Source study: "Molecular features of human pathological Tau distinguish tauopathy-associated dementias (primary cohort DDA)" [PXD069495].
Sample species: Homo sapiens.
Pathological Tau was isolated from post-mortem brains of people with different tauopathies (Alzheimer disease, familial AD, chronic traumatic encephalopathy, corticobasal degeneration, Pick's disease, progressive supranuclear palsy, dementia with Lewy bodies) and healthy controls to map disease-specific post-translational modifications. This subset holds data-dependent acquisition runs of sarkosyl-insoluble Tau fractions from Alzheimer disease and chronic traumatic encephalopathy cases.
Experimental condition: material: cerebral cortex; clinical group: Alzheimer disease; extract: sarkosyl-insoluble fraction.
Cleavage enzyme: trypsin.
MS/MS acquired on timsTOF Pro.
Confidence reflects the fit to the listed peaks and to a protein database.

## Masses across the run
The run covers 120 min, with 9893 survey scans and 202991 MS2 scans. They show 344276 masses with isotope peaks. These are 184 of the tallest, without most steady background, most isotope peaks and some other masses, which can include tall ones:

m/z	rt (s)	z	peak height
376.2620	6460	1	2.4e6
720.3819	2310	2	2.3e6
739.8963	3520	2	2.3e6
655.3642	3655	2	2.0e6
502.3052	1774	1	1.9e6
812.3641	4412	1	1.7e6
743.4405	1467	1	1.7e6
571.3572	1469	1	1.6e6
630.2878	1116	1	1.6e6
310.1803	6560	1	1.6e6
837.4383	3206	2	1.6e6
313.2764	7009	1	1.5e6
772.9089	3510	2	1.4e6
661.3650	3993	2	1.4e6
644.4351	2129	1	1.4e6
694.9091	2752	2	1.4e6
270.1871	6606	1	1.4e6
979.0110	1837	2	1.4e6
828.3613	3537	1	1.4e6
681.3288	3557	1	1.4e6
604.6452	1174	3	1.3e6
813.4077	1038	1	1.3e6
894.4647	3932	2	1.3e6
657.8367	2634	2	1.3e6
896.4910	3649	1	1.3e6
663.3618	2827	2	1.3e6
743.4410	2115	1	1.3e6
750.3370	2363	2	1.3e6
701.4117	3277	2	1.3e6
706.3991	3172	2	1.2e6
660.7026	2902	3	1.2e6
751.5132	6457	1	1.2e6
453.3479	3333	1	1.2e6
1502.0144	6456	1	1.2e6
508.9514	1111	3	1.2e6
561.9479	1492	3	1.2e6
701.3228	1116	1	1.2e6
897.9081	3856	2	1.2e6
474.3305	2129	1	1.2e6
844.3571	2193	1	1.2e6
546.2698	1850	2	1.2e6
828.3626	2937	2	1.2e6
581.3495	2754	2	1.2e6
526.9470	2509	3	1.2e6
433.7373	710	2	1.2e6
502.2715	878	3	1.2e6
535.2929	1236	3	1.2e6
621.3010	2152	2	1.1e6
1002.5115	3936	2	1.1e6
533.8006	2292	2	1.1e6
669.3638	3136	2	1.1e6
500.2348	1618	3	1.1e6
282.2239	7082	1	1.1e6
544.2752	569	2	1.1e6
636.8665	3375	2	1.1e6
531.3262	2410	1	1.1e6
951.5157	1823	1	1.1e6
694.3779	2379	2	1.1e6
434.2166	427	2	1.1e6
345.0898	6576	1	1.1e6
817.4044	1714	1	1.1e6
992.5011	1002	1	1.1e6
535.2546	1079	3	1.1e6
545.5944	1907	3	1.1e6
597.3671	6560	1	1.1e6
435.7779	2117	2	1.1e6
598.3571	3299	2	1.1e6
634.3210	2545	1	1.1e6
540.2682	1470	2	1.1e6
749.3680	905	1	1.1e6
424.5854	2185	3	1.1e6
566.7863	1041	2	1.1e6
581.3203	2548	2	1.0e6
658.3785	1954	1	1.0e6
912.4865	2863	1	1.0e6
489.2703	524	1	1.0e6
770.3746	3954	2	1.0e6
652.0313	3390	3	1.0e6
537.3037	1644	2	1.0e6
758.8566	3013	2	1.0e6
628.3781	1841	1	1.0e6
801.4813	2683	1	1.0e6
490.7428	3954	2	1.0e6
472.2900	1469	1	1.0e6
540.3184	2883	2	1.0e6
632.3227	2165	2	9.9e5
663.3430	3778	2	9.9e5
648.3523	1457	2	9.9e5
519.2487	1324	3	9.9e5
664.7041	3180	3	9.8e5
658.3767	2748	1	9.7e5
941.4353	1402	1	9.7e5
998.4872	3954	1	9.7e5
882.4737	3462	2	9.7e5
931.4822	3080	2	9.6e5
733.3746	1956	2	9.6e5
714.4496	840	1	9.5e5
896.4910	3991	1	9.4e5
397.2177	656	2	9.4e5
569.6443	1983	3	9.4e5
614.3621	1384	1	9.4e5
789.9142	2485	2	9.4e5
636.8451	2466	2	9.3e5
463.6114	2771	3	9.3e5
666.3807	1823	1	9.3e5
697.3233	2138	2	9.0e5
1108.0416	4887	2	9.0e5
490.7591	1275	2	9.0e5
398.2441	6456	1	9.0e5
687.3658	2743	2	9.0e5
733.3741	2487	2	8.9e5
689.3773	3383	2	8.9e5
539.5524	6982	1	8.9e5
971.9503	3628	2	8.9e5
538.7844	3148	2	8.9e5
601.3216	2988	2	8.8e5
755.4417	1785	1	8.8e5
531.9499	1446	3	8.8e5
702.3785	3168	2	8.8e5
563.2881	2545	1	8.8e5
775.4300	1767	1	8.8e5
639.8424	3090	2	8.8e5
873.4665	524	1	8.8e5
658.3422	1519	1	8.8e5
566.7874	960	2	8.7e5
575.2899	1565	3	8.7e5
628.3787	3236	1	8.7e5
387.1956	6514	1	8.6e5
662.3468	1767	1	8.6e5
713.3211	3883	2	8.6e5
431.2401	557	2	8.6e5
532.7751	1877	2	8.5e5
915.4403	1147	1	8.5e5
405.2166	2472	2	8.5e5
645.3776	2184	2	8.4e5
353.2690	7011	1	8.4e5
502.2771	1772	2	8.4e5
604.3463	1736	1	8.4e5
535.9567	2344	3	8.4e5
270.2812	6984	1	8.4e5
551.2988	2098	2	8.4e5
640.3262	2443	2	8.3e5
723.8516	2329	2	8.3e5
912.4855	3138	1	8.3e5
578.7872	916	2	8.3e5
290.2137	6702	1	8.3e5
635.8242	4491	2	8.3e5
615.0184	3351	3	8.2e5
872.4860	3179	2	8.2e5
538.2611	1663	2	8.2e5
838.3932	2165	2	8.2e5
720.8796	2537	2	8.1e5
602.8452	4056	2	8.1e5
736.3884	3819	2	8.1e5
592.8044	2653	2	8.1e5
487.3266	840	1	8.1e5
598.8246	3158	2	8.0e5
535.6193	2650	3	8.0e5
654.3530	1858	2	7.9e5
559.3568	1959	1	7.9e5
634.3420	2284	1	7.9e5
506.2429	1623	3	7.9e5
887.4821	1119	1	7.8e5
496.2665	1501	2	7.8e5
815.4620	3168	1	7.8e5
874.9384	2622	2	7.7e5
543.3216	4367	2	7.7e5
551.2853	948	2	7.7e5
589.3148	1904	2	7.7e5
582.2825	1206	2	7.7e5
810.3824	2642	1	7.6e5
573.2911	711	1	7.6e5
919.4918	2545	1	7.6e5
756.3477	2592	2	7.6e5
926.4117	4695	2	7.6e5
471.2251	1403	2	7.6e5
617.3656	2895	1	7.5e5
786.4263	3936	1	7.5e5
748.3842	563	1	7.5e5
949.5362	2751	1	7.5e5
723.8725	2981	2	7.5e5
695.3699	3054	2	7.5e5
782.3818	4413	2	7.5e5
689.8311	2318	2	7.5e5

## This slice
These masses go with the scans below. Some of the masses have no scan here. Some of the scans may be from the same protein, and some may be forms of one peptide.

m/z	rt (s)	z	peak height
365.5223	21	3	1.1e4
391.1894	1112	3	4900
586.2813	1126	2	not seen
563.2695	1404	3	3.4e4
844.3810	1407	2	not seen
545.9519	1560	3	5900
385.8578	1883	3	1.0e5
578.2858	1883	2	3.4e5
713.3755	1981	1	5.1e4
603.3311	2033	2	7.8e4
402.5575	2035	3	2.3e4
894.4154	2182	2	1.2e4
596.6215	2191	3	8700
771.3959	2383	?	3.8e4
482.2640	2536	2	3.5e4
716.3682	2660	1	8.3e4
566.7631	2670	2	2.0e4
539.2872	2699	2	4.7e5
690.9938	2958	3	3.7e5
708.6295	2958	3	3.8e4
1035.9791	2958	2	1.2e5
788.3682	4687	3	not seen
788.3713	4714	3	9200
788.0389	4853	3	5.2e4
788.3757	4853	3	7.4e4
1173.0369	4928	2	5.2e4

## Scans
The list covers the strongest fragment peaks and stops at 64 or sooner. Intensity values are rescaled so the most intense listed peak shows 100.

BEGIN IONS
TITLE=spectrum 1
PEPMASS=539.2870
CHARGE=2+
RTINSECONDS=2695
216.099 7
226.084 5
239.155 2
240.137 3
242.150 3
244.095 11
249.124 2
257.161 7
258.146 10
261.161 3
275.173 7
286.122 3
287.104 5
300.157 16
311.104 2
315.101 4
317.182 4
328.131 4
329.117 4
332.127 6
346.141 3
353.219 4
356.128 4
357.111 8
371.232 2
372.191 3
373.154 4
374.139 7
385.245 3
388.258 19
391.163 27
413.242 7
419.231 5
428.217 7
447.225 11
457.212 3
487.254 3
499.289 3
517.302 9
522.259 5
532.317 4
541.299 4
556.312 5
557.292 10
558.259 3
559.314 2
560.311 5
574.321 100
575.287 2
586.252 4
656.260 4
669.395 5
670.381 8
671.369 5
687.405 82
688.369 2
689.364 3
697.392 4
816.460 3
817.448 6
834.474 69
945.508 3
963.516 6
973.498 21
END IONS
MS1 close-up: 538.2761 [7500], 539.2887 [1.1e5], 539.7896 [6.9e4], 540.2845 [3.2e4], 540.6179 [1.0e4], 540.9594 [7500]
Call: NEFLGELQK
Conf.: 99%
Other candidates: none in contention
From: Septin-11 (SEPTIN11, Q9NVA2) (or a close relative)
Assigned peaks: {"y5": 574.32, "y6": 687.41, "y7": 834.47, "b3": 391.16, "y3": 388.26, "LGE internal": 300.16, "EFLG internal": 447.23, "b2": 244.10, "y2-NH3": 258.15, "y5-NH3": 557.29, "y4": 517.30, "y6-NH3": 670.38, "LGEL internal": 413.24, "a2": 216.10, "y2": 275.17, "GELQ internal": 428.22, "y2-H2O": 257.16, "b3-NH3": 374.14, "y8": 963.52, "y7-NH3": 817.45, "b2-H2O": 226.08, "y5-H2O": 556.31, "y6-H2O": 669.40, "b3-H2O": 373.15, "y4-H2O": 499.29, "y7-H2O": 816.46, "LQ internal": 242.15, "y8-H2O": 945.51, "FL internal": 261.16, "y3-NH3": 371.23}

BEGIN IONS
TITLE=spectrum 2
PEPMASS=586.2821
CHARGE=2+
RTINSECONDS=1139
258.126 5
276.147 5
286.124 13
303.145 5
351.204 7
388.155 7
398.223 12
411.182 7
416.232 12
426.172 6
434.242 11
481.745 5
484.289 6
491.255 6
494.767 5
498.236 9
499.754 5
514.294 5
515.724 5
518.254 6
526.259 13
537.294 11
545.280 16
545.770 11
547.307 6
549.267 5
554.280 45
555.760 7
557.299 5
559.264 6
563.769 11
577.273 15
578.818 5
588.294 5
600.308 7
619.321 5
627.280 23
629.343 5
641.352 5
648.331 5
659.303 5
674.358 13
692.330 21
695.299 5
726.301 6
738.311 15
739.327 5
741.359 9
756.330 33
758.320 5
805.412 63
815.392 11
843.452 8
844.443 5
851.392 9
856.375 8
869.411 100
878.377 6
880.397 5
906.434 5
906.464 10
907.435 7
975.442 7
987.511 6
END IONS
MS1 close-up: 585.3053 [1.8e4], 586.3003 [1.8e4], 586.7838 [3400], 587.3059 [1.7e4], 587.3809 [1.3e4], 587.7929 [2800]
Call: C[+71.0371]KLEEM[+15.9949]GFK
Conf.: 99%
Other candidates: none in contention
From: Septin-11 (SEPTIN11, Q9NVA2) (or a close relative)
Assigned peaks: {"y7": 869.41, "y7-CH4SO": 805.41, "prec-CH4SO++": 554.28, "y6": 756.33, "y5": 627.28, "y6-CH4SO": 692.33, "b4": 545.28, "prec-H2O++": 577.27, "y6-H2O": 738.31, "b2-NH3": 286.12, "b3-H2O": 398.22, "b3": 416.23, "y4-CH4SO": 434.24, "y7-H2O": 851.39, "y4": 498.24, "y3": 351.20, "b6++": 411.18, "b7": 878.38, "b2": 303.15}

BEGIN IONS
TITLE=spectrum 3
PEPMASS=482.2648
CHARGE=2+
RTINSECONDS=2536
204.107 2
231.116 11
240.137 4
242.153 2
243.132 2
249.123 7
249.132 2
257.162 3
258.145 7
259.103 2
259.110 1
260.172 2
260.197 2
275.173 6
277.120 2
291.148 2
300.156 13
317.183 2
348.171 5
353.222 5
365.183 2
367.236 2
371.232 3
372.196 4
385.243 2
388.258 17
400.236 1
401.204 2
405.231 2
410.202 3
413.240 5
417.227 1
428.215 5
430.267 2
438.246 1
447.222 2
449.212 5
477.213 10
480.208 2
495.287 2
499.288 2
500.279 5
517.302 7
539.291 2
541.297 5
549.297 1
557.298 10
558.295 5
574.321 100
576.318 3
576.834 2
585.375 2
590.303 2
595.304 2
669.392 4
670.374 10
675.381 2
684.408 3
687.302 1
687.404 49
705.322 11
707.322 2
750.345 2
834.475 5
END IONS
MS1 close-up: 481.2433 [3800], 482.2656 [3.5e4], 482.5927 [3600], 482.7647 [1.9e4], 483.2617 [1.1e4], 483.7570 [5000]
Against scan 1, the neutral mass is about 114.04 Da lighter. Recurring here: scan 1's y2, y3, y4, y5, y6 and y7. Moved by the same mass: that scan's b3 to 277.12 (b2 here).
Call: EFLGELQK
Conf.: 99%
Other candidates: none in contention
From: Septin-11 (SEPTIN11, Q9NVA2) (or a close relative)
Assigned peaks: {"y5": 574.32, "y6": 687.40, "y3": 388.26, "LGE internal": 300.16, "y5-NH3": 557.30, "y6-NH3": 670.37, "y4": 517.30, "a2": 249.12, "y2-NH3": 258.15, "y2": 275.17, "GELQ internal": 428.22, "LGEL internal": 413.24, "y7": 834.48, "y4-NH3": 500.28, "y6-H2O": 669.39, "b3-H2O": 372.20, "y2-H2O": 257.16, "y3-NH3": 371.23, "b4": 447.22, "b2": 277.12, "LQ internal": 242.15, "y4-H2O": 499.29, "b2-H2O": 259.11}

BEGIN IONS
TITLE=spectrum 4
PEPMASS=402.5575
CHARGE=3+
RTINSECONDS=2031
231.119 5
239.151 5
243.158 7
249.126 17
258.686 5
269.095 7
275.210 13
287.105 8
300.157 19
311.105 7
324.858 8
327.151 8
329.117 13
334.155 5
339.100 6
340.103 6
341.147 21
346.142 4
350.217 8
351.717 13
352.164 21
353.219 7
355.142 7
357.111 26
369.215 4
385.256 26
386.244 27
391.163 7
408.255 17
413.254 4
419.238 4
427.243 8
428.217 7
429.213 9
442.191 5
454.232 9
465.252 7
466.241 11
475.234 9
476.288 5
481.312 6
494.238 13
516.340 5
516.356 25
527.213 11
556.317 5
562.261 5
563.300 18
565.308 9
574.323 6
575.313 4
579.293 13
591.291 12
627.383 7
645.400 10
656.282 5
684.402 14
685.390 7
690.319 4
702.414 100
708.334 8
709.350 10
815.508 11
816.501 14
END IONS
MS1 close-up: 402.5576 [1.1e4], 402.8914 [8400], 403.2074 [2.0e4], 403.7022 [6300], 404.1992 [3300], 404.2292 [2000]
Relative to scan 1, this peptide measures about 128.09 Da heavier. Shared peaks include scan 1's b3. Shifted by that mass: that scan's y3 to 516.36 (y4 here), y4 to 645.40 (y5 here), y5 to 702.41 (y6 here), y6 to 815.51 (y7 here).
Call: NEFLGELQKK
Conf.: 99%
Other candidates: none in contention
From: Septin-11 (SEPTIN11, Q9NVA2) (or a close relative)
Assigned peaks: {"y6": 702.41, "y3-NH3": 386.24, "y4": 516.36, "LGE internal": 300.16, "y7++": 408.26, "y6-H2O": 684.40, "y6++": 351.72, "y2": 275.21, "y7": 815.51, "y5": 645.40, "y5-H2O": 627.38, "GELQ internal": 428.22, "b3": 391.16, "y6-NH3": 685.39, "y4++": 258.69, "b6": 690.32}

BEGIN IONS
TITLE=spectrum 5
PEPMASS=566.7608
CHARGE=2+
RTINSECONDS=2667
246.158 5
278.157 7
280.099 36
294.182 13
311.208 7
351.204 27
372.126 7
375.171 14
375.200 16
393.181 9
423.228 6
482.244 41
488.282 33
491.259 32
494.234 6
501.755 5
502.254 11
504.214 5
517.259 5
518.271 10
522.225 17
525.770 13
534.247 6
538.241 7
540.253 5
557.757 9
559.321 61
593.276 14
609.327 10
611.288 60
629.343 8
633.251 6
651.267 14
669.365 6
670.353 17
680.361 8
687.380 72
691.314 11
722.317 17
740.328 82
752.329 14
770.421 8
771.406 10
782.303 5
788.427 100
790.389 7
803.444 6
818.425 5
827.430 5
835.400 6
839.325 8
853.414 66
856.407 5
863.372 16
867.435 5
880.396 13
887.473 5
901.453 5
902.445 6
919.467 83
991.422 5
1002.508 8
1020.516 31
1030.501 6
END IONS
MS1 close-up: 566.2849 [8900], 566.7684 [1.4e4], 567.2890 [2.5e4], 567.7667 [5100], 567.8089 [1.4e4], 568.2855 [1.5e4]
Call: C[+47.9847]KLEEMGFK
Conf.: 90%
Other candidates: none in contention
From: Septin-11 (SEPTIN11, Q9NVA2) (or a close relative)
Assigned peaks: {"y6": 740.33, "y7": 853.41, "y5": 611.29, "y4": 482.24, "b2": 280.10, "y8++": 491.26, "y3": 351.20, "b4": 522.23, "y6-H2O": 722.32, "b5": 651.27, "b3-H2O": 375.17, "y5-H2O": 593.28, "y2": 294.18, "b3": 393.18, "b7": 839.33, "y7-H2O": 835.40, "b5-H2O": 633.25, "b6": 782.30, "b4-H2O": 504.21}

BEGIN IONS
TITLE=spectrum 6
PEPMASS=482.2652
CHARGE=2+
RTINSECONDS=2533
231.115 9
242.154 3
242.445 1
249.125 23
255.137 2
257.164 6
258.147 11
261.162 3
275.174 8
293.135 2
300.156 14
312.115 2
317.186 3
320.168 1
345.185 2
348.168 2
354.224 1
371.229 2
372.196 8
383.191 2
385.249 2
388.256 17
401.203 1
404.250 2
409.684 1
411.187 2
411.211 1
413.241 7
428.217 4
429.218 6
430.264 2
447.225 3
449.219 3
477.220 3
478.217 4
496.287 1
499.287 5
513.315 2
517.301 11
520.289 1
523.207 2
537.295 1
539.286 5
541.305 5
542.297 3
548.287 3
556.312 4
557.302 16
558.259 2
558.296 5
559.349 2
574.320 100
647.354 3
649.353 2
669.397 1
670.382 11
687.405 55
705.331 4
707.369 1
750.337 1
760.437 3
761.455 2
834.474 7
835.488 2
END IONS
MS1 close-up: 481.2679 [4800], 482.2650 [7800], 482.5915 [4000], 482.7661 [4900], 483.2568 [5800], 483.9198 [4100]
The same precursor as scan 3 and at about the same time. Shared peaks include that scan's b4, y2, y3, y4, y5, y6 and y7.
Call: EFLGELQK
Conf.: 99%
Other candidates: none in contention
From: Septin-11 (SEPTIN11, Q9NVA2) (or a close relative)
Assigned peaks: {"y5": 574.32, "y6": 687.41, "a2": 249.13, "y3": 388.26, "LGE internal": 300.16, "y4": 517.30, "y6-NH3": 670.38, "y2-NH3": 258.15, "b3-H2O": 372.20, "y2": 275.17, "LGEL internal": 413.24, "y7": 834.47, "b4-H2O": 429.22, "y4-H2O": 499.29, "GELQ internal": 428.22, "y5-H2O": 556.31, "FL internal": 261.16, "b4": 447.23, "y3-NH3": 371.23, "b5-H2O": 558.26, "y6-H2O": 669.40}

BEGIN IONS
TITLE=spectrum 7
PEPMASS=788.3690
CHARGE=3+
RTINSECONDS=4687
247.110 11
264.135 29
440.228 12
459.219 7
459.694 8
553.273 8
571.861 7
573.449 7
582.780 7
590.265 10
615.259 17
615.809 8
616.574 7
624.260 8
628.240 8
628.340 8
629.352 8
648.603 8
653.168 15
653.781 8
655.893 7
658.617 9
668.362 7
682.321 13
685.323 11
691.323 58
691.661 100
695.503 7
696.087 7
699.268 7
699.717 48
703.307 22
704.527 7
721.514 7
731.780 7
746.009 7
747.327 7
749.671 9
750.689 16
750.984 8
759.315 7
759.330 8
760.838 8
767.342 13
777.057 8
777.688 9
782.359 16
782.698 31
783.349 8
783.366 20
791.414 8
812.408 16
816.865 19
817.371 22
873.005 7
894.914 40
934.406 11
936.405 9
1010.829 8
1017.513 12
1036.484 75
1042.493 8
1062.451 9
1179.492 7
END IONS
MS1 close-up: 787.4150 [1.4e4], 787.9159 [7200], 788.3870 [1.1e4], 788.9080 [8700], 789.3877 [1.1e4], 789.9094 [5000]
Call: QYPWGVVQVENEN[+0.9840]HC[+71.0371]DFVK
Conf.: 70%
Other candidates: QYPWGVVQVEN[+0.9840]ENHC[+71.0371]DFVK - 15%
From: Septin-11 (SEPTIN11, Q9NVA2) (or a close relative)
Assigned peaks (top candidate): {"y17+++ isotope": 691.66, "y17++": 1036.48, "y17+++": 691.32, "y15++": 894.91, "prec-NH3+++": 782.70, "a2": 264.14, "y13++ isotope": 817.37, "y11++": 703.31, "y13++": 816.87, "b5-NH3": 615.26, "prec-H2O+++": 782.36, "b7-H2O": 812.41, "y12++": 767.34, "y5": 682.32, "PWGV internal": 440.23, "y7": 934.41, "y10++": 653.78}

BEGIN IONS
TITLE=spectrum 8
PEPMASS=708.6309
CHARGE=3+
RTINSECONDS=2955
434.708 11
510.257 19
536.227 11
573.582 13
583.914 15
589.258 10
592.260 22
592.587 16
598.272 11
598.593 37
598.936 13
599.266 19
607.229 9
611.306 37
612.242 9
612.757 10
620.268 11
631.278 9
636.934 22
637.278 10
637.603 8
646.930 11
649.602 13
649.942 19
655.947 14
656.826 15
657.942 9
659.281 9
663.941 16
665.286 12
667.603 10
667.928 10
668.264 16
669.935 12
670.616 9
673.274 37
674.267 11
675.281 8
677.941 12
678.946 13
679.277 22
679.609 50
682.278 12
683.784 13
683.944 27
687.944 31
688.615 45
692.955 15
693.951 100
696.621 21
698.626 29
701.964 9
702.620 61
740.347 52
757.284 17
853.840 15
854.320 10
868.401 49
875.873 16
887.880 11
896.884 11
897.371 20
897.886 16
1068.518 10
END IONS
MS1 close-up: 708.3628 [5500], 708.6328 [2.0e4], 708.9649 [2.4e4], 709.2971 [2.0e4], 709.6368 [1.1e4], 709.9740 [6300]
Call: DTDPDSKPFSLQETYEAK plus an iron(III) ion in place of three protons (+52.911 Da), site not determined
Conf.: 40%
Other candidates: none in contention
From: Septin-11 (SEPTIN11, Q9NVA2) (or a close relative), if the peptide is right
Assigned peaks: {"prec-H2O+++": 702.62, "y6": 740.35, "y7": 868.40, "y5": 611.31, "y4": 510.26, "b13++": 757.28, "y11++": 656.83, "y7++": 434.71, "y15++": 896.88, "y15-H2O++": 887.88, "y9": 1068.52}

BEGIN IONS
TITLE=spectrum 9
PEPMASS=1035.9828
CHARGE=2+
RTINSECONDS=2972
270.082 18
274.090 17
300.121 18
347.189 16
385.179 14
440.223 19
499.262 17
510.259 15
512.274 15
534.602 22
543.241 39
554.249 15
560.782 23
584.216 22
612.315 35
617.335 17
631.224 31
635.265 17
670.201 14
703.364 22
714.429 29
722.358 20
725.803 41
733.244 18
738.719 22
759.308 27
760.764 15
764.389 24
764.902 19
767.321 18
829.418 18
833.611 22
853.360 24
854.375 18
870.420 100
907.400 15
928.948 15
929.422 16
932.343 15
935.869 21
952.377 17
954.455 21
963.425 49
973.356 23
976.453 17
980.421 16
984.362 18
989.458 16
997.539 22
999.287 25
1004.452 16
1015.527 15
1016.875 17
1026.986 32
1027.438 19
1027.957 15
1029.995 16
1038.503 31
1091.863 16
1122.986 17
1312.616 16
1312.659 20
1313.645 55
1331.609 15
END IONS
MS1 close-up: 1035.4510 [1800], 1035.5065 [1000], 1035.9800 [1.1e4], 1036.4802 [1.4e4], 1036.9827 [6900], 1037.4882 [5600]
Call: DTDPDSKPFSLQETYEAK
Conf.: 90%
Other candidates: none in contention
From: Septin-11 (SEPTIN11, Q9NVA2) (or a close relative)
Assigned peaks: {"y15++": 870.42, "prec-H2O++": 1026.99, "b6": 631.22, "b7": 759.31, "y13++": 764.39, "y11": 1312.66, "PDS internal": 300.12, "b15-NH3++": 854.38, "y3": 347.19, "b12": 1331.61, "y4": 510.26}

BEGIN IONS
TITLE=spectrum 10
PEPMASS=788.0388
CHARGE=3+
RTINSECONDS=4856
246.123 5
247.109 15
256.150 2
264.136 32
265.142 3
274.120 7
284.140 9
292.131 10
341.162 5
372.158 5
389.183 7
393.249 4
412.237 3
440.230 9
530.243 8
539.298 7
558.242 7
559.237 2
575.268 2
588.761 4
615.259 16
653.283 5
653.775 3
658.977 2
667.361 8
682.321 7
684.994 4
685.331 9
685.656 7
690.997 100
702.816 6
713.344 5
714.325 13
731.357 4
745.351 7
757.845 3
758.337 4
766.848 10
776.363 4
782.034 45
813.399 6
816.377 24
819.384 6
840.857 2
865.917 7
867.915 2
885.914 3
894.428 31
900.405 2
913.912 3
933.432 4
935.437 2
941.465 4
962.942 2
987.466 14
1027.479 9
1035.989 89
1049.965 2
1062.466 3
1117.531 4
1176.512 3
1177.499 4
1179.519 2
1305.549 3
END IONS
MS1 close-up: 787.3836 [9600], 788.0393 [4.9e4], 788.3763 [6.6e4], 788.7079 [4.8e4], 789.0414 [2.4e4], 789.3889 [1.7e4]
Call: QYPWGVVQVENENHC[+71.0371]DFVK
Conf.: 99%
Other candidates: none in contention
From: Septin-11 (SEPTIN11, Q9NVA2) (or a close relative)
Assigned peaks: {"y17+++": 691.00, "y17++": 1035.99, "prec-H2O+++": 782.03, "a2": 264.14, "y15++": 894.43, "y13++": 816.38, "b5-NH3": 615.26, "y16++": 987.47, "b6-NH3": 714.33, "y12++": 766.85, "b2": 292.13, "PW internal": 284.14, "PWGV internal": 440.23, "y17-NH3++": 1027.48, "PWGVVQ internal": 667.36, "PWGVV internal": 539.30, "y14++": 865.92, "b4-NH3": 558.24, "y5": 682.32, "b2-H2O": 274.12, "y18+++": 745.35, "b3": 389.18, "y6": 819.38, "b7-NH3": 813.40, "y11++": 702.82, "y10++": 653.28, "b6-H2O": 713.34, "b3-NH3": 372.16, "PWG internal": 341.16, "b6": 731.36, "y12-NH3++": 758.34, "y3": 393.25, "y18++": 1117.53, "y7": 933.43, "y9++": 588.76, "b8-NH3": 941.47, "y9": 1176.51, "y10": 1305.55, "y8": 1062.47, "y12-H2O++": 757.85, "y15-NH3++": 885.91, "b4": 575.27, "b17-H2O++": 1049.97}

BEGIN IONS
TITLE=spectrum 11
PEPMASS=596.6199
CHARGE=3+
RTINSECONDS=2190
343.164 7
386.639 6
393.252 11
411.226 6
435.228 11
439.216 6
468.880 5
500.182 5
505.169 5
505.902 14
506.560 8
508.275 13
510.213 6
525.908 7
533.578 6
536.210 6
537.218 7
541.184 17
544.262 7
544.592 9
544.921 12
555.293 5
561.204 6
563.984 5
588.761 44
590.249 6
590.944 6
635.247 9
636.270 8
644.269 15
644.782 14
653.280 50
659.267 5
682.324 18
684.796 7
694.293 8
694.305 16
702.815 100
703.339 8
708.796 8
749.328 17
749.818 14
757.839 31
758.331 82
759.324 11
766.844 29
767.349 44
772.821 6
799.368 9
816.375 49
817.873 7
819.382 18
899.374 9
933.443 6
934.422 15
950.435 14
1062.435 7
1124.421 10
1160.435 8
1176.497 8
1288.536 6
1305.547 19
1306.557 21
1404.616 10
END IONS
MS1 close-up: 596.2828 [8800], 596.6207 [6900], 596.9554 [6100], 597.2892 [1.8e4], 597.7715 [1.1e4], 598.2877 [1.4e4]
Against scan 10, this peptide measures about 574.26 Da lighter. The peaks in common include scan 10's y6, y9, y9++, y10, y10++, y11++, y12++ and y13++.
Call: GVVQVENENHC[+71.0371]DFVK
Conf.: 99%
Other candidates: none in contention
From: Septin-11 (SEPTIN11, Q9NVA2) (or a close relative)
Assigned peaks: {"y11++": 702.82, "y12-NH3++": 758.33, "y10++": 653.28, "y13++": 816.38, "y12++ isotope": 767.35, "y9++": 588.76, "y12-H2O++": 757.84, "y12++": 766.84, "y10 isotope": 1306.56, "y10": 1305.55, "y5": 682.32, "y6": 819.38, "NHC[+71.0371]D internal": 541.18, "y11-NH3++": 694.31, "y10-H2O++": 644.27, "y4": 508.28, "y3": 393.25, "y11": 1404.62, "y9": 1176.50, "prec-NH3+++": 590.94, "y10-NH3": 1288.54}

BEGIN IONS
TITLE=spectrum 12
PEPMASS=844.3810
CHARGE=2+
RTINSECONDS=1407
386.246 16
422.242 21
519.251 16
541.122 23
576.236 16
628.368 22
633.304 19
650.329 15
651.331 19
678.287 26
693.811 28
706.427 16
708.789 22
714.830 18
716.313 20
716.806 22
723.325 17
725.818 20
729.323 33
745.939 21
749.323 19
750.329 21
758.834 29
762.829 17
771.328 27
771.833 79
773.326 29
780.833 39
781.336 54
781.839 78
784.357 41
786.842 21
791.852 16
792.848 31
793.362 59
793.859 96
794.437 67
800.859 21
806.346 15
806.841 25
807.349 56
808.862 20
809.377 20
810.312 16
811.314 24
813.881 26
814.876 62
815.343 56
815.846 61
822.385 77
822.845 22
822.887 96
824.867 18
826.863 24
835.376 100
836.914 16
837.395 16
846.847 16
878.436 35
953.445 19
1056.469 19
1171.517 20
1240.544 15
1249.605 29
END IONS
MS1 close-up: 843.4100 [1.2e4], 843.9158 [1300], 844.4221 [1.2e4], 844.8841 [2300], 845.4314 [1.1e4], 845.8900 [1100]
Call: unassigned

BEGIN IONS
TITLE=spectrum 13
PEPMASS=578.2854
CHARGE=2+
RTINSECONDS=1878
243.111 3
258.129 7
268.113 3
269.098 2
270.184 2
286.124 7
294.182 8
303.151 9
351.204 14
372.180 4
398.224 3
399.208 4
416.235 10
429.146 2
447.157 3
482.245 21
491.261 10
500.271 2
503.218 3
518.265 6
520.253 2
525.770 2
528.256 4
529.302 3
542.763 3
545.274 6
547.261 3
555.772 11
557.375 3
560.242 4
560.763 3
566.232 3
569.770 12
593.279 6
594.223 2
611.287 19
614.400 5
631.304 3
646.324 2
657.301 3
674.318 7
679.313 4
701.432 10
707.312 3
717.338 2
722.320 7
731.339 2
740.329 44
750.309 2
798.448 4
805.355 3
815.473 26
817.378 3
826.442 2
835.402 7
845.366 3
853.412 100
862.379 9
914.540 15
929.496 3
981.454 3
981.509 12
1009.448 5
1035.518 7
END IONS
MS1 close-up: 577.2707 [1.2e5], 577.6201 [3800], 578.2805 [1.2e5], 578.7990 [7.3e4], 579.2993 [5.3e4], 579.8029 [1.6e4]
Against scan 2, the neutral mass is about 15.99 Da lighter. Shared peaks include that scan's b2, b3, b4 and y3. Moved by the same mass: that scan's b7 to 862.38, y4 to 482.25, y5 to 611.29, y6 to 740.33, y7 to 853.41.
Call: C[+71.0371]KLEEMGFK
Conf.: 99%
Other candidates: none in contention
From: Septin-11 (SEPTIN11, Q9NVA2) (or a close relative)
Assigned peaks: {"y7": 853.41, "y6": 740.33, "y4": 482.25, "y5": 611.29, "y3": 351.20, "y8": 981.51, "prec-NH3++": 569.77, "y8++": 491.26, "b3": 416.24, "b7": 862.38, "b2": 303.15, "y2": 294.18, "y6-H2O": 722.32, "b5": 674.32, "b2-NH3": 286.12, "y7-H2O": 835.40, "b4": 545.27, "y5-H2O": 593.28, "b8": 1009.45, "b3-NH3": 399.21, "b4-NH3": 528.26, "LEE internal": 372.18, "b6": 805.36, "a8": 981.45, "b5-NH3": 657.30, "b7-NH3": 845.37, "LEEM internal": 503.22, "EEMG internal": 447.16, "b3-H2O": 398.22, "a5": 646.32, "KLEE internal": 500.27}

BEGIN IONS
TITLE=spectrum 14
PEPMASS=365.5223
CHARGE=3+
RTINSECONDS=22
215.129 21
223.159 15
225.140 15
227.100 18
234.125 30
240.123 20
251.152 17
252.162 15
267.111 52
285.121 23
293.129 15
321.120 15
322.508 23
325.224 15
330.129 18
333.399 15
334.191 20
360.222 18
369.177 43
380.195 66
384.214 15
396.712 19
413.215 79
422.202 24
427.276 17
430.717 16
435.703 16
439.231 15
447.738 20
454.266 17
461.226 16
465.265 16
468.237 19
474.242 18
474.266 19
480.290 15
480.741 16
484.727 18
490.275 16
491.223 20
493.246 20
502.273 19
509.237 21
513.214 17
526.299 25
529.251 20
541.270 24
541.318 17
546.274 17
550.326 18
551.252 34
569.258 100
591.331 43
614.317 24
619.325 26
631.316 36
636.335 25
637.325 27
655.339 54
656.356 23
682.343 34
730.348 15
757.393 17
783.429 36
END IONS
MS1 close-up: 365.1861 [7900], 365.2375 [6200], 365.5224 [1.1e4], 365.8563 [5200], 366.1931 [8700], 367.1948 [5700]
Call: EAE[-18.0106]KELHEK
Conf.: 75%
Other candidates: E[-18.0106]AEKELHEK - 10%
From: Septin-11 (SEPTIN11, Q9NVA2) (or a close relative)
Assigned peaks (top candidate): {"b5": 569.26, "y3": 413.22, "ELH internal": 380.20, "y5": 655.34, "E[-18.0106]KE internal": 369.18, "b6": 682.34, "b5-H2O": 551.25, "y5-H2O": 637.33, "y4": 526.30, "b4-H2O": 422.20, "y8+++": 322.51, "ELHE internal": 509.24, "y7++": 447.74}

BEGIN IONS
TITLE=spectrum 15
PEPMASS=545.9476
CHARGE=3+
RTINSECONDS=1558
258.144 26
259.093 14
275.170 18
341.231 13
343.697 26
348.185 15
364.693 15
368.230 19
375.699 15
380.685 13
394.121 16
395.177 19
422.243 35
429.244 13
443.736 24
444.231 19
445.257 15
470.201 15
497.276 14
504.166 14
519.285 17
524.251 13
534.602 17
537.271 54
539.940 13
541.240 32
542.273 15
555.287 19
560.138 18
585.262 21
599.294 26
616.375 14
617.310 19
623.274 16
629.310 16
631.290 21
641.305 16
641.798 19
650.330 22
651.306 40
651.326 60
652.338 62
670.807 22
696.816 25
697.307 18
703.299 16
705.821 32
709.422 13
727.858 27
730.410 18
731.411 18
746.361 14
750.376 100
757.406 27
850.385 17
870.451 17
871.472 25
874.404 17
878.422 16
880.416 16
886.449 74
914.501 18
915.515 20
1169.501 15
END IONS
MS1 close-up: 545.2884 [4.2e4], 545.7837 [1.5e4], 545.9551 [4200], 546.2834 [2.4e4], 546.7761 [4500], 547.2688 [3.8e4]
Call: KKELEEEVNN[+0.9840]FQK
Conf.: 95%
Other candidates: none in contention
From: Septin-11 (SEPTIN11, Q9NVA2)
Assigned peaks: {"y6": 750.38, "b7": 886.45, "y4": 537.27, "y5": 651.31, "y3": 422.24, "b6": 757.41, "y2-NH3": 258.14, "b10-NH3++": 599.29, "b7++": 443.74, "b3-H2O": 368.23, "y2": 275.17, "y6++": 375.70, "prec-H2O+++": 539.94}

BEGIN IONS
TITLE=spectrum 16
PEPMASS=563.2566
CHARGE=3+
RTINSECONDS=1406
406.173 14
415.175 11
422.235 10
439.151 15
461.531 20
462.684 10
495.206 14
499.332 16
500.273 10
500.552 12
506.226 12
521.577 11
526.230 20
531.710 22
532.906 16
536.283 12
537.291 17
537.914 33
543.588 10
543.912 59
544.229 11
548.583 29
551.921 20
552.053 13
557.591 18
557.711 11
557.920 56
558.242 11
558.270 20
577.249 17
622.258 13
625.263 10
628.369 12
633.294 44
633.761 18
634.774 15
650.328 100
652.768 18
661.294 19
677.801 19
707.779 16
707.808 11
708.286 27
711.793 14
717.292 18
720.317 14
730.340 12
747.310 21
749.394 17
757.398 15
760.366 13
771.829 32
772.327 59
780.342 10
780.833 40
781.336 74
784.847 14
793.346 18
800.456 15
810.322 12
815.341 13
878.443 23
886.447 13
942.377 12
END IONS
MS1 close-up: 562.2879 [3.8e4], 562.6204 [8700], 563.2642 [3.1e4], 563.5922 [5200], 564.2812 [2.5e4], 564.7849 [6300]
Call: KKELEEEVNNFQK, carrying an iron(III) ion in place of three protons (+52.911 Da) at an undetermined site
Conf.: 90%
Other candidates: none in contention
From: Septin-11 (SEPTIN11, Q9NVA2)
Assigned peaks: {"y5": 650.33, "y12-NH3++ isotope": 772.33, "y5-NH3": 633.29, "y12-NH3++": 771.83, "y11-NH3++ isotope": 708.29, "y7": 878.44, "b10++": 633.76, "y6": 749.39, "y11-NH3++": 707.78, "b4": 499.33, "b6": 810.32, "b5": 628.37, "y4": 536.28, "y3": 422.24, "y12++": 780.34, "KELE internal": 500.27}

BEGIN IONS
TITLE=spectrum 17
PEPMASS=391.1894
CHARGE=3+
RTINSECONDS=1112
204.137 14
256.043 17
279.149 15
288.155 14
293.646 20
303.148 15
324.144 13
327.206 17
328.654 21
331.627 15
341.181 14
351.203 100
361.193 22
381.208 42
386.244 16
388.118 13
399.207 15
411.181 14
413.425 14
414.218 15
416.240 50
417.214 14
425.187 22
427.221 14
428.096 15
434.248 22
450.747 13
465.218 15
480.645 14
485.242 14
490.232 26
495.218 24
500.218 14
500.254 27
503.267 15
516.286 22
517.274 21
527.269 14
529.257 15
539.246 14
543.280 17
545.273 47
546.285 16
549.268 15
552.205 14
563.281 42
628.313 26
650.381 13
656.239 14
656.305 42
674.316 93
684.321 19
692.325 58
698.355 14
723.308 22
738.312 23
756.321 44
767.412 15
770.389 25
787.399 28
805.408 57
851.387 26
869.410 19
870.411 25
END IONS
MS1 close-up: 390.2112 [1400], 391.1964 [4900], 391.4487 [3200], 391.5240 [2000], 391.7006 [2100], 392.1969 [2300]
The same neutral mass as scan 2, at another charge and at about the same time. The peaks in common include that scan's b2, b3, b4, b6++, y3, y6 and y7.
Call: C[+71.0371]KLEEM[+15.9949]GFK
Conf.: 95%
Other candidates: none in contention
From: Septin-11 (SEPTIN11, Q9NVA2) (or a close relative)
Assigned peaks: {"y3": 351.20, "b5": 674.32, "y6-CH4SO": 692.33, "y7-CH4SO": 805.41, "b3": 416.24, "b4": 545.27, "y6": 756.32, "b5-H2O": 656.31, "y5-CH4SO": 563.28, "y7-H2O": 851.39, "y6-H2O": 738.31, "b5-H2O++": 328.65, "y7": 869.41, "b3-NH3": 399.21, "b2": 303.15, "b6++": 411.18, "b4-H2O": 527.27}

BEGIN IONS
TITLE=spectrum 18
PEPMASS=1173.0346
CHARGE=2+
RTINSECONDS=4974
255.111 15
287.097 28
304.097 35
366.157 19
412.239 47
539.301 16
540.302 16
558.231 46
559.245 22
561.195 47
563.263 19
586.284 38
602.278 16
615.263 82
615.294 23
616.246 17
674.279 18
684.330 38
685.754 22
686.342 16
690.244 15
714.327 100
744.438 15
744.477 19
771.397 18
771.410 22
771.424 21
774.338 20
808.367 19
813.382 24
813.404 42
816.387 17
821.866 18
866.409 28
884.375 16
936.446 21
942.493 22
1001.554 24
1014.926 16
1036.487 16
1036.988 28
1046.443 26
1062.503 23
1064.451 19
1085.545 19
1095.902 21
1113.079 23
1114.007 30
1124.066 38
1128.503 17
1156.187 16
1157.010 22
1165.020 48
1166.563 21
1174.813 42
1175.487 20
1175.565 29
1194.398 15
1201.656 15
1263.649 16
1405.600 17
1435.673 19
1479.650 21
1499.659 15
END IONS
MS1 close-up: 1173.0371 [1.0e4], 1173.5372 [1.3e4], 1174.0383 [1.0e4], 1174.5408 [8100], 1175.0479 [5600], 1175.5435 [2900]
Relative to scan 10, this peptide measures about 17.04 Da lighter. Shared peaks include scan 10's y13++. Moved by the same mass: scan 10's b4 to 558.23, b6 to 714.33.
Call: [-17.0265]-QYPWGVVQVENENHC[+71.0371]DFVK
Conf.: 60%
Other candidates: none in contention
From: Septin-11 (SEPTIN11, Q9NVA2) (or a close relative), if the peptide is right
Assigned peaks: {"b6": 714.33, "b5": 615.26, "b4": 558.23, "b7": 813.40, "y13++": 816.39, "a6": 686.34}

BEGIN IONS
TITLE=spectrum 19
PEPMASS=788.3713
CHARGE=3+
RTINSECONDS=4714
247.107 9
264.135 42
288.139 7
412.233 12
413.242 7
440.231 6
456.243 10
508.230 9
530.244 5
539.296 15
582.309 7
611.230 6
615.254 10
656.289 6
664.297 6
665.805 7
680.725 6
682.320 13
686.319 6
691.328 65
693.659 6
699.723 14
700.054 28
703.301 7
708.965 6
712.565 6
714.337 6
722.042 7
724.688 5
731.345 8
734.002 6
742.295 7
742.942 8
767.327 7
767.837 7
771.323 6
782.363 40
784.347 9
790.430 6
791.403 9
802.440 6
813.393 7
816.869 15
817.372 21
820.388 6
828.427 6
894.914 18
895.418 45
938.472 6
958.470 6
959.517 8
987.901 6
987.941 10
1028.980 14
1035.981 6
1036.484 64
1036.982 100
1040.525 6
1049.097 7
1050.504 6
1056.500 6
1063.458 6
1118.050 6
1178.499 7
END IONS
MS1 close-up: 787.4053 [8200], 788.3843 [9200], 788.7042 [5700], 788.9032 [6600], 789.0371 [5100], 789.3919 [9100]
Relative to scan 10, the neutral mass is about 1.00 Da heavier. The peaks in common include that scan's b6 and y5. Shifted by that mass, divided by the ion's charge: scan 10's y8 to 1063.46, y11++ to 703.30, y13++ to 816.87, y15++ to 894.91, y17++ to 1036.48.
Call: QYPWGVVQVENEN[+0.9840]HC[+71.0371]DFVK
Conf.: 65%
Other candidates: QYPWGVVQVEN[+0.9840]ENHC[+71.0371]DFVK - 20%
From: Septin-11 (SEPTIN11, Q9NVA2) (or a close relative)
Assigned peaks (top candidate): {"y17++ isotope": 1036.98, "y17++": 1036.48, "a2": 264.14, "prec-H2O+++": 782.36, "y13++ isotope": 817.37, "y15++": 894.91, "y13++": 816.87, "PWGVV internal": 539.30, "y5": 682.32, "b5-NH3": 615.25, "VQVE internal": 456.24, "y16++": 987.94, "b6": 731.35, "b7-NH3": 813.39, "y11++": 703.30, "y12++": 767.33, "y8": 1063.46, "b6-NH3": 714.34, "b9-NH3": 1040.53, "b8": 958.47, "y5-H2O": 664.30}

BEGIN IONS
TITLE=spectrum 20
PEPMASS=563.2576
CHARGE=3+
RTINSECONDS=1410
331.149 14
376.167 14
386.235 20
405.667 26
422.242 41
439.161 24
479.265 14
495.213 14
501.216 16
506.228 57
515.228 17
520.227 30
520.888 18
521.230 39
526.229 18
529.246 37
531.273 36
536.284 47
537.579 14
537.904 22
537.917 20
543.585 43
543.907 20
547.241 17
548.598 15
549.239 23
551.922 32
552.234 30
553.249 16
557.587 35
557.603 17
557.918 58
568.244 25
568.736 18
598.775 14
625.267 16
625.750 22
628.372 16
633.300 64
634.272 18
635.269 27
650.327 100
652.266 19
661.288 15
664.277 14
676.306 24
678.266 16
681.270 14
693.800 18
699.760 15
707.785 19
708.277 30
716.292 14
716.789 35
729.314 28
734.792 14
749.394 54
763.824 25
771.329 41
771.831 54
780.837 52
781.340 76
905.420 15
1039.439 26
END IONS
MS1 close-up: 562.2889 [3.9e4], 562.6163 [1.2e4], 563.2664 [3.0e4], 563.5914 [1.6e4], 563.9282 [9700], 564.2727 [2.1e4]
The same precursor as scan 16 and at about the same time. A modification may sit on another residue here, which would move the fragments between the two sites. The peaks in common include that scan's y3, y4, y5 and y6.
Call: KKELEEEVNNFQK with an iron(III) ion in place of three protons (+52.911 Da) (unlocalised)
Conf.: 90%
Other candidates: none in contention
From: Septin-11 (SEPTIN11, Q9NVA2)
Assigned peaks: {"y5": 650.33, "y5-NH3": 633.30, "prec-NH3+++ isotope": 557.92, "y6": 749.39, "y12-NH3++": 771.83, "y4": 536.28, "b12++": 771.33, "y3": 422.24, "prec-NH3+++": 557.59, "b4": 552.23, "b6++": 405.67, "b5": 681.27, "y11++": 716.29}

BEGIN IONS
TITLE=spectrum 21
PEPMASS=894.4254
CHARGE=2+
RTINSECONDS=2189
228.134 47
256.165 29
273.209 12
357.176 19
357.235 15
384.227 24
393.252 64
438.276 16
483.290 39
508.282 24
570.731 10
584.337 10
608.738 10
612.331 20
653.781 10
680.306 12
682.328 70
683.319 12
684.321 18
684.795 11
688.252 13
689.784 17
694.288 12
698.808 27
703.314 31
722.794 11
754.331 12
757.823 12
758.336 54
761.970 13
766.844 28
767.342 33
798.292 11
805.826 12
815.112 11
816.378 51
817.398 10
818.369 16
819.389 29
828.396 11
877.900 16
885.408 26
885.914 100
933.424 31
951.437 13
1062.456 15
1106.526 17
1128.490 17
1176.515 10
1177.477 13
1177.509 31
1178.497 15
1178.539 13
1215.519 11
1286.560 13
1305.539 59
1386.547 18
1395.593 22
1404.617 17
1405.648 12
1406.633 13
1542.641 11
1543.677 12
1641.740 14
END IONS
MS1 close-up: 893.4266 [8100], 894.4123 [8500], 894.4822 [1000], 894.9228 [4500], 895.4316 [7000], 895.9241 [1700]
Same neutral mass as scan 11, in a different charge state and at about the same time. Recurring here: that scan's y4, y5, y6, y9, y10, y11, y12++ and y13++.
Call: GVVQVENENHC[+71.0371]DFVK
Conf.: 99%
Other candidates: none in contention
From: Septin-11 (SEPTIN11, Q9NVA2) (or a close relative)
Assigned peaks: {"prec-NH3++": 885.91, "y5": 682.33, "y3": 393.25, "y10": 1305.54, "y12-NH3++": 758.34, "y13++": 816.38, "VQ internal": 228.13, "b5": 483.29, "y12++ isotope": 767.34, "y7": 933.42, "b3": 256.17, "y6": 819.39, "y12++": 766.84, "prec-H2O++": 885.41, "b4": 384.23, "y4": 508.28, "b12": 1395.59, "b6": 612.33, "QVE internal": 357.18, "y11": 1404.62, "b10": 1106.53, "b12-NH3++": 689.78, "y8": 1062.46, "b14": 1641.74, "b9-H2O": 951.44, "y11-NH3++": 694.29, "y12-H2O++": 757.82, "b13": 1542.64, "y9": 1176.52, "a6": 584.34}

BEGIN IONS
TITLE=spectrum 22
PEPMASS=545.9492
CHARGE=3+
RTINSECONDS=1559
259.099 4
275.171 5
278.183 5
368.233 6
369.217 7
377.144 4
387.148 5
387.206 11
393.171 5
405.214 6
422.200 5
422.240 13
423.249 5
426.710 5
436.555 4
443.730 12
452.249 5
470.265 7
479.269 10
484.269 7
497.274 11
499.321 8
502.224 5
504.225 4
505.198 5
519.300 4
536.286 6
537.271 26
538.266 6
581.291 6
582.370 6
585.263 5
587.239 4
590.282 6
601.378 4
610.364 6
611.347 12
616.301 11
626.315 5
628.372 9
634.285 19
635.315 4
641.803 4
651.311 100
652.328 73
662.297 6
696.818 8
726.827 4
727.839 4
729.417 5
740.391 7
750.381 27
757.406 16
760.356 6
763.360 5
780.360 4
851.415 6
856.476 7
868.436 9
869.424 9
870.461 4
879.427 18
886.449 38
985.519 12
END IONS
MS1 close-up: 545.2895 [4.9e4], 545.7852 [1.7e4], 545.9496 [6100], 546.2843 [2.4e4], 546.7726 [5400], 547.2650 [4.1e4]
The same precursor as scan 15 and at about the same time. Recurring here: that scan's b6, b7, b7++, y2, y3, y4, y5 and y6.
Call: KKELEEEVNN[+0.9840]FQK
Conf.: 90%
Other candidates: KKELEEEVN[+0.9840]NFQK - 5%
From: Septin-11 (SEPTIN11, Q9NVA2)
Assigned peaks (top candidate): {"y5": 651.31, "b7": 886.45, "y6": 750.38, "y4": 537.27, "y5-NH3": 634.29, "y7": 879.43, "b6": 757.41, "y3": 422.24, "b5-NH3": 611.35, "b8": 985.52, "b7++": 443.73, "b7-H2O": 868.44, "b5": 628.37, "b7-NH3": 869.42, "b4": 499.32, "b6-NH3": 740.39, "b3-NH3": 369.22, "b5-H2O": 610.36, "b3-H2O": 368.23, "y3-NH3": 405.21, "a6": 729.42, "y2": 275.17, "NN[+0.9840]F internal": 377.14}

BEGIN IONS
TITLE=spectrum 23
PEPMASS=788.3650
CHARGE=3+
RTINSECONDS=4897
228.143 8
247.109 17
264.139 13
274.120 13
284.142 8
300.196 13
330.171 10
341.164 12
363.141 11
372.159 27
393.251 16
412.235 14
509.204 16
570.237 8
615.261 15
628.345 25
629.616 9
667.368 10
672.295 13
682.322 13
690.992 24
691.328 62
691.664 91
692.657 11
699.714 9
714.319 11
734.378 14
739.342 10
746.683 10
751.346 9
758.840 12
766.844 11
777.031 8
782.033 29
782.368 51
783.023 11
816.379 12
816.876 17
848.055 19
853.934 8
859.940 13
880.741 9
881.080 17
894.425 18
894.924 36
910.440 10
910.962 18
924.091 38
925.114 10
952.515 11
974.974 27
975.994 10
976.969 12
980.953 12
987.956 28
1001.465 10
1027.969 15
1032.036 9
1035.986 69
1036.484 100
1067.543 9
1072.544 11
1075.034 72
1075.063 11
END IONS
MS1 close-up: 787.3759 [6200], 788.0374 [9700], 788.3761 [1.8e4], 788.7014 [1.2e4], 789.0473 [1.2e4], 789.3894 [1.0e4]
Call: QYPWGVVQVEN[+0.9840]ENHC[+71.0371]DFVK
Conf.: 25%
Other candidates: QYPWGVVQVENEN[+0.9840]HC[+71.0371]DFVK - 25%; QYPWGVVQ[+0.9840]VENENHC[+71.0371]DFVK - 15%; Q[+0.9840]YPWGVVQVENENHC[+71.0371]DFVK - 10%
From: Septin-11 (SEPTIN11, Q9NVA2) (or a close relative), if the peptide is right
Assigned peaks (top candidate): {"y17++": 1036.48, "y17+++ isotope": 691.66, "y17+++": 691.33, "prec-H2O+++": 782.37, "y15++": 894.92, "y16++": 987.96, "b3-NH3": 372.16, "y13++": 816.88, "y3": 393.25, "y17-NH3++": 1027.97, "b5-NH3": 615.26, "a2": 264.14, "y5": 682.32, "b2-H2O": 274.12, "PWG internal": 341.16, "b6-NH3": 714.32}

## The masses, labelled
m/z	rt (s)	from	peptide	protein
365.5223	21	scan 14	EAE[-18.0106]KELHEK (site uncertain)	SEPTIN11 (or a close relative)
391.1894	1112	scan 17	C[+71.0371]KLEEM[+15.9949]GFK	SEPTIN11 (or a close relative)
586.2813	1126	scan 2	C[+71.0371]KLEEM[+15.9949]GFK	SEPTIN11 (or a close relative)
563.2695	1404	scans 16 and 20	KKELEEEVNNFQK and an iron(III) ion in place of three protons (+52.911 Da), position not fixed by the fragments	SEPTIN11
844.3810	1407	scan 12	unassigned	-
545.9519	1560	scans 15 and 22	KKELEEEVNN[+0.9840]FQK	SEPTIN11
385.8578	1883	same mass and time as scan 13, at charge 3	C[+71.0371]KLEEMGFK	SEPTIN11 (or a close relative)
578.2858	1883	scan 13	C[+71.0371]KLEEMGFK	SEPTIN11 (or a close relative)
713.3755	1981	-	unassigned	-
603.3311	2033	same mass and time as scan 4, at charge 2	NEFLGELQKK	SEPTIN11 (or a close relative)
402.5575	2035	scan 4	NEFLGELQKK	SEPTIN11 (or a close relative)
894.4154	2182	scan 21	GVVQVENENHC[+71.0371]DFVK	SEPTIN11 (or a close relative)
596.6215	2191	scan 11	GVVQVENENHC[+71.0371]DFVK	SEPTIN11 (or a close relative)
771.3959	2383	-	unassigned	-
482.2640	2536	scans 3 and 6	EFLGELQK	SEPTIN11 (or a close relative)
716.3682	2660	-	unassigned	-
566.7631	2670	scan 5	C[+47.9847]KLEEMGFK	SEPTIN11 (or a close relative)
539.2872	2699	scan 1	NEFLGELQK	SEPTIN11 (or a close relative)
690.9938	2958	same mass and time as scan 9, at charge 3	DTDPDSKPFSLQETYEAK	SEPTIN11 (or a close relative)
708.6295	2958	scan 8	DTDPDSKPFSLQETYEAK with an iron(III) ion in place of three protons (+52.911 Da); the site is not settled (only a guess)	SEPTIN11 (or a close relative), if the peptide is right
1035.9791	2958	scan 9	DTDPDSKPFSLQETYEAK	SEPTIN11 (or a close relative)
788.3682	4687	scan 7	QYPWGVVQVENEN[+0.9840]HC[+71.0371]DFVK (site uncertain)	SEPTIN11 (or a close relative)
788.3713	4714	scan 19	QYPWGVVQVENEN[+0.9840]HC[+71.0371]DFVK (site uncertain)	SEPTIN11 (or a close relative)
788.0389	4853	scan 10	QYPWGVVQVENENHC[+71.0371]DFVK	SEPTIN11 (or a close relative)
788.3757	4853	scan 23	QYPWGVVQVEN[+0.9840]ENHC[+71.0371]DFVK (only a guess)	SEPTIN11 (or a close relative), if the peptide is right
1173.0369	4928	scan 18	[-17.0265]-QYPWGVVQVENENHC[+71.0371]DFVK (uncertain)	SEPTIN11 (or a close relative), if the peptide is right

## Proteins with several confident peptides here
- Scans 1, 2, 3, 4, 5, 6, 7, 9, 10, 11, 13, 14, 15, 16, 17, 19, 20, 21 and 22: 9 peptides of Septin-11 (SEPTIN11, Q9NVA2). These scans cover residues 254-272, 300-326, 328-337, 358-366 and 385-397 of its 429 residues. 8 of the peptides could also come from a close relative. Scans 8, 18 and 23 may belong here too.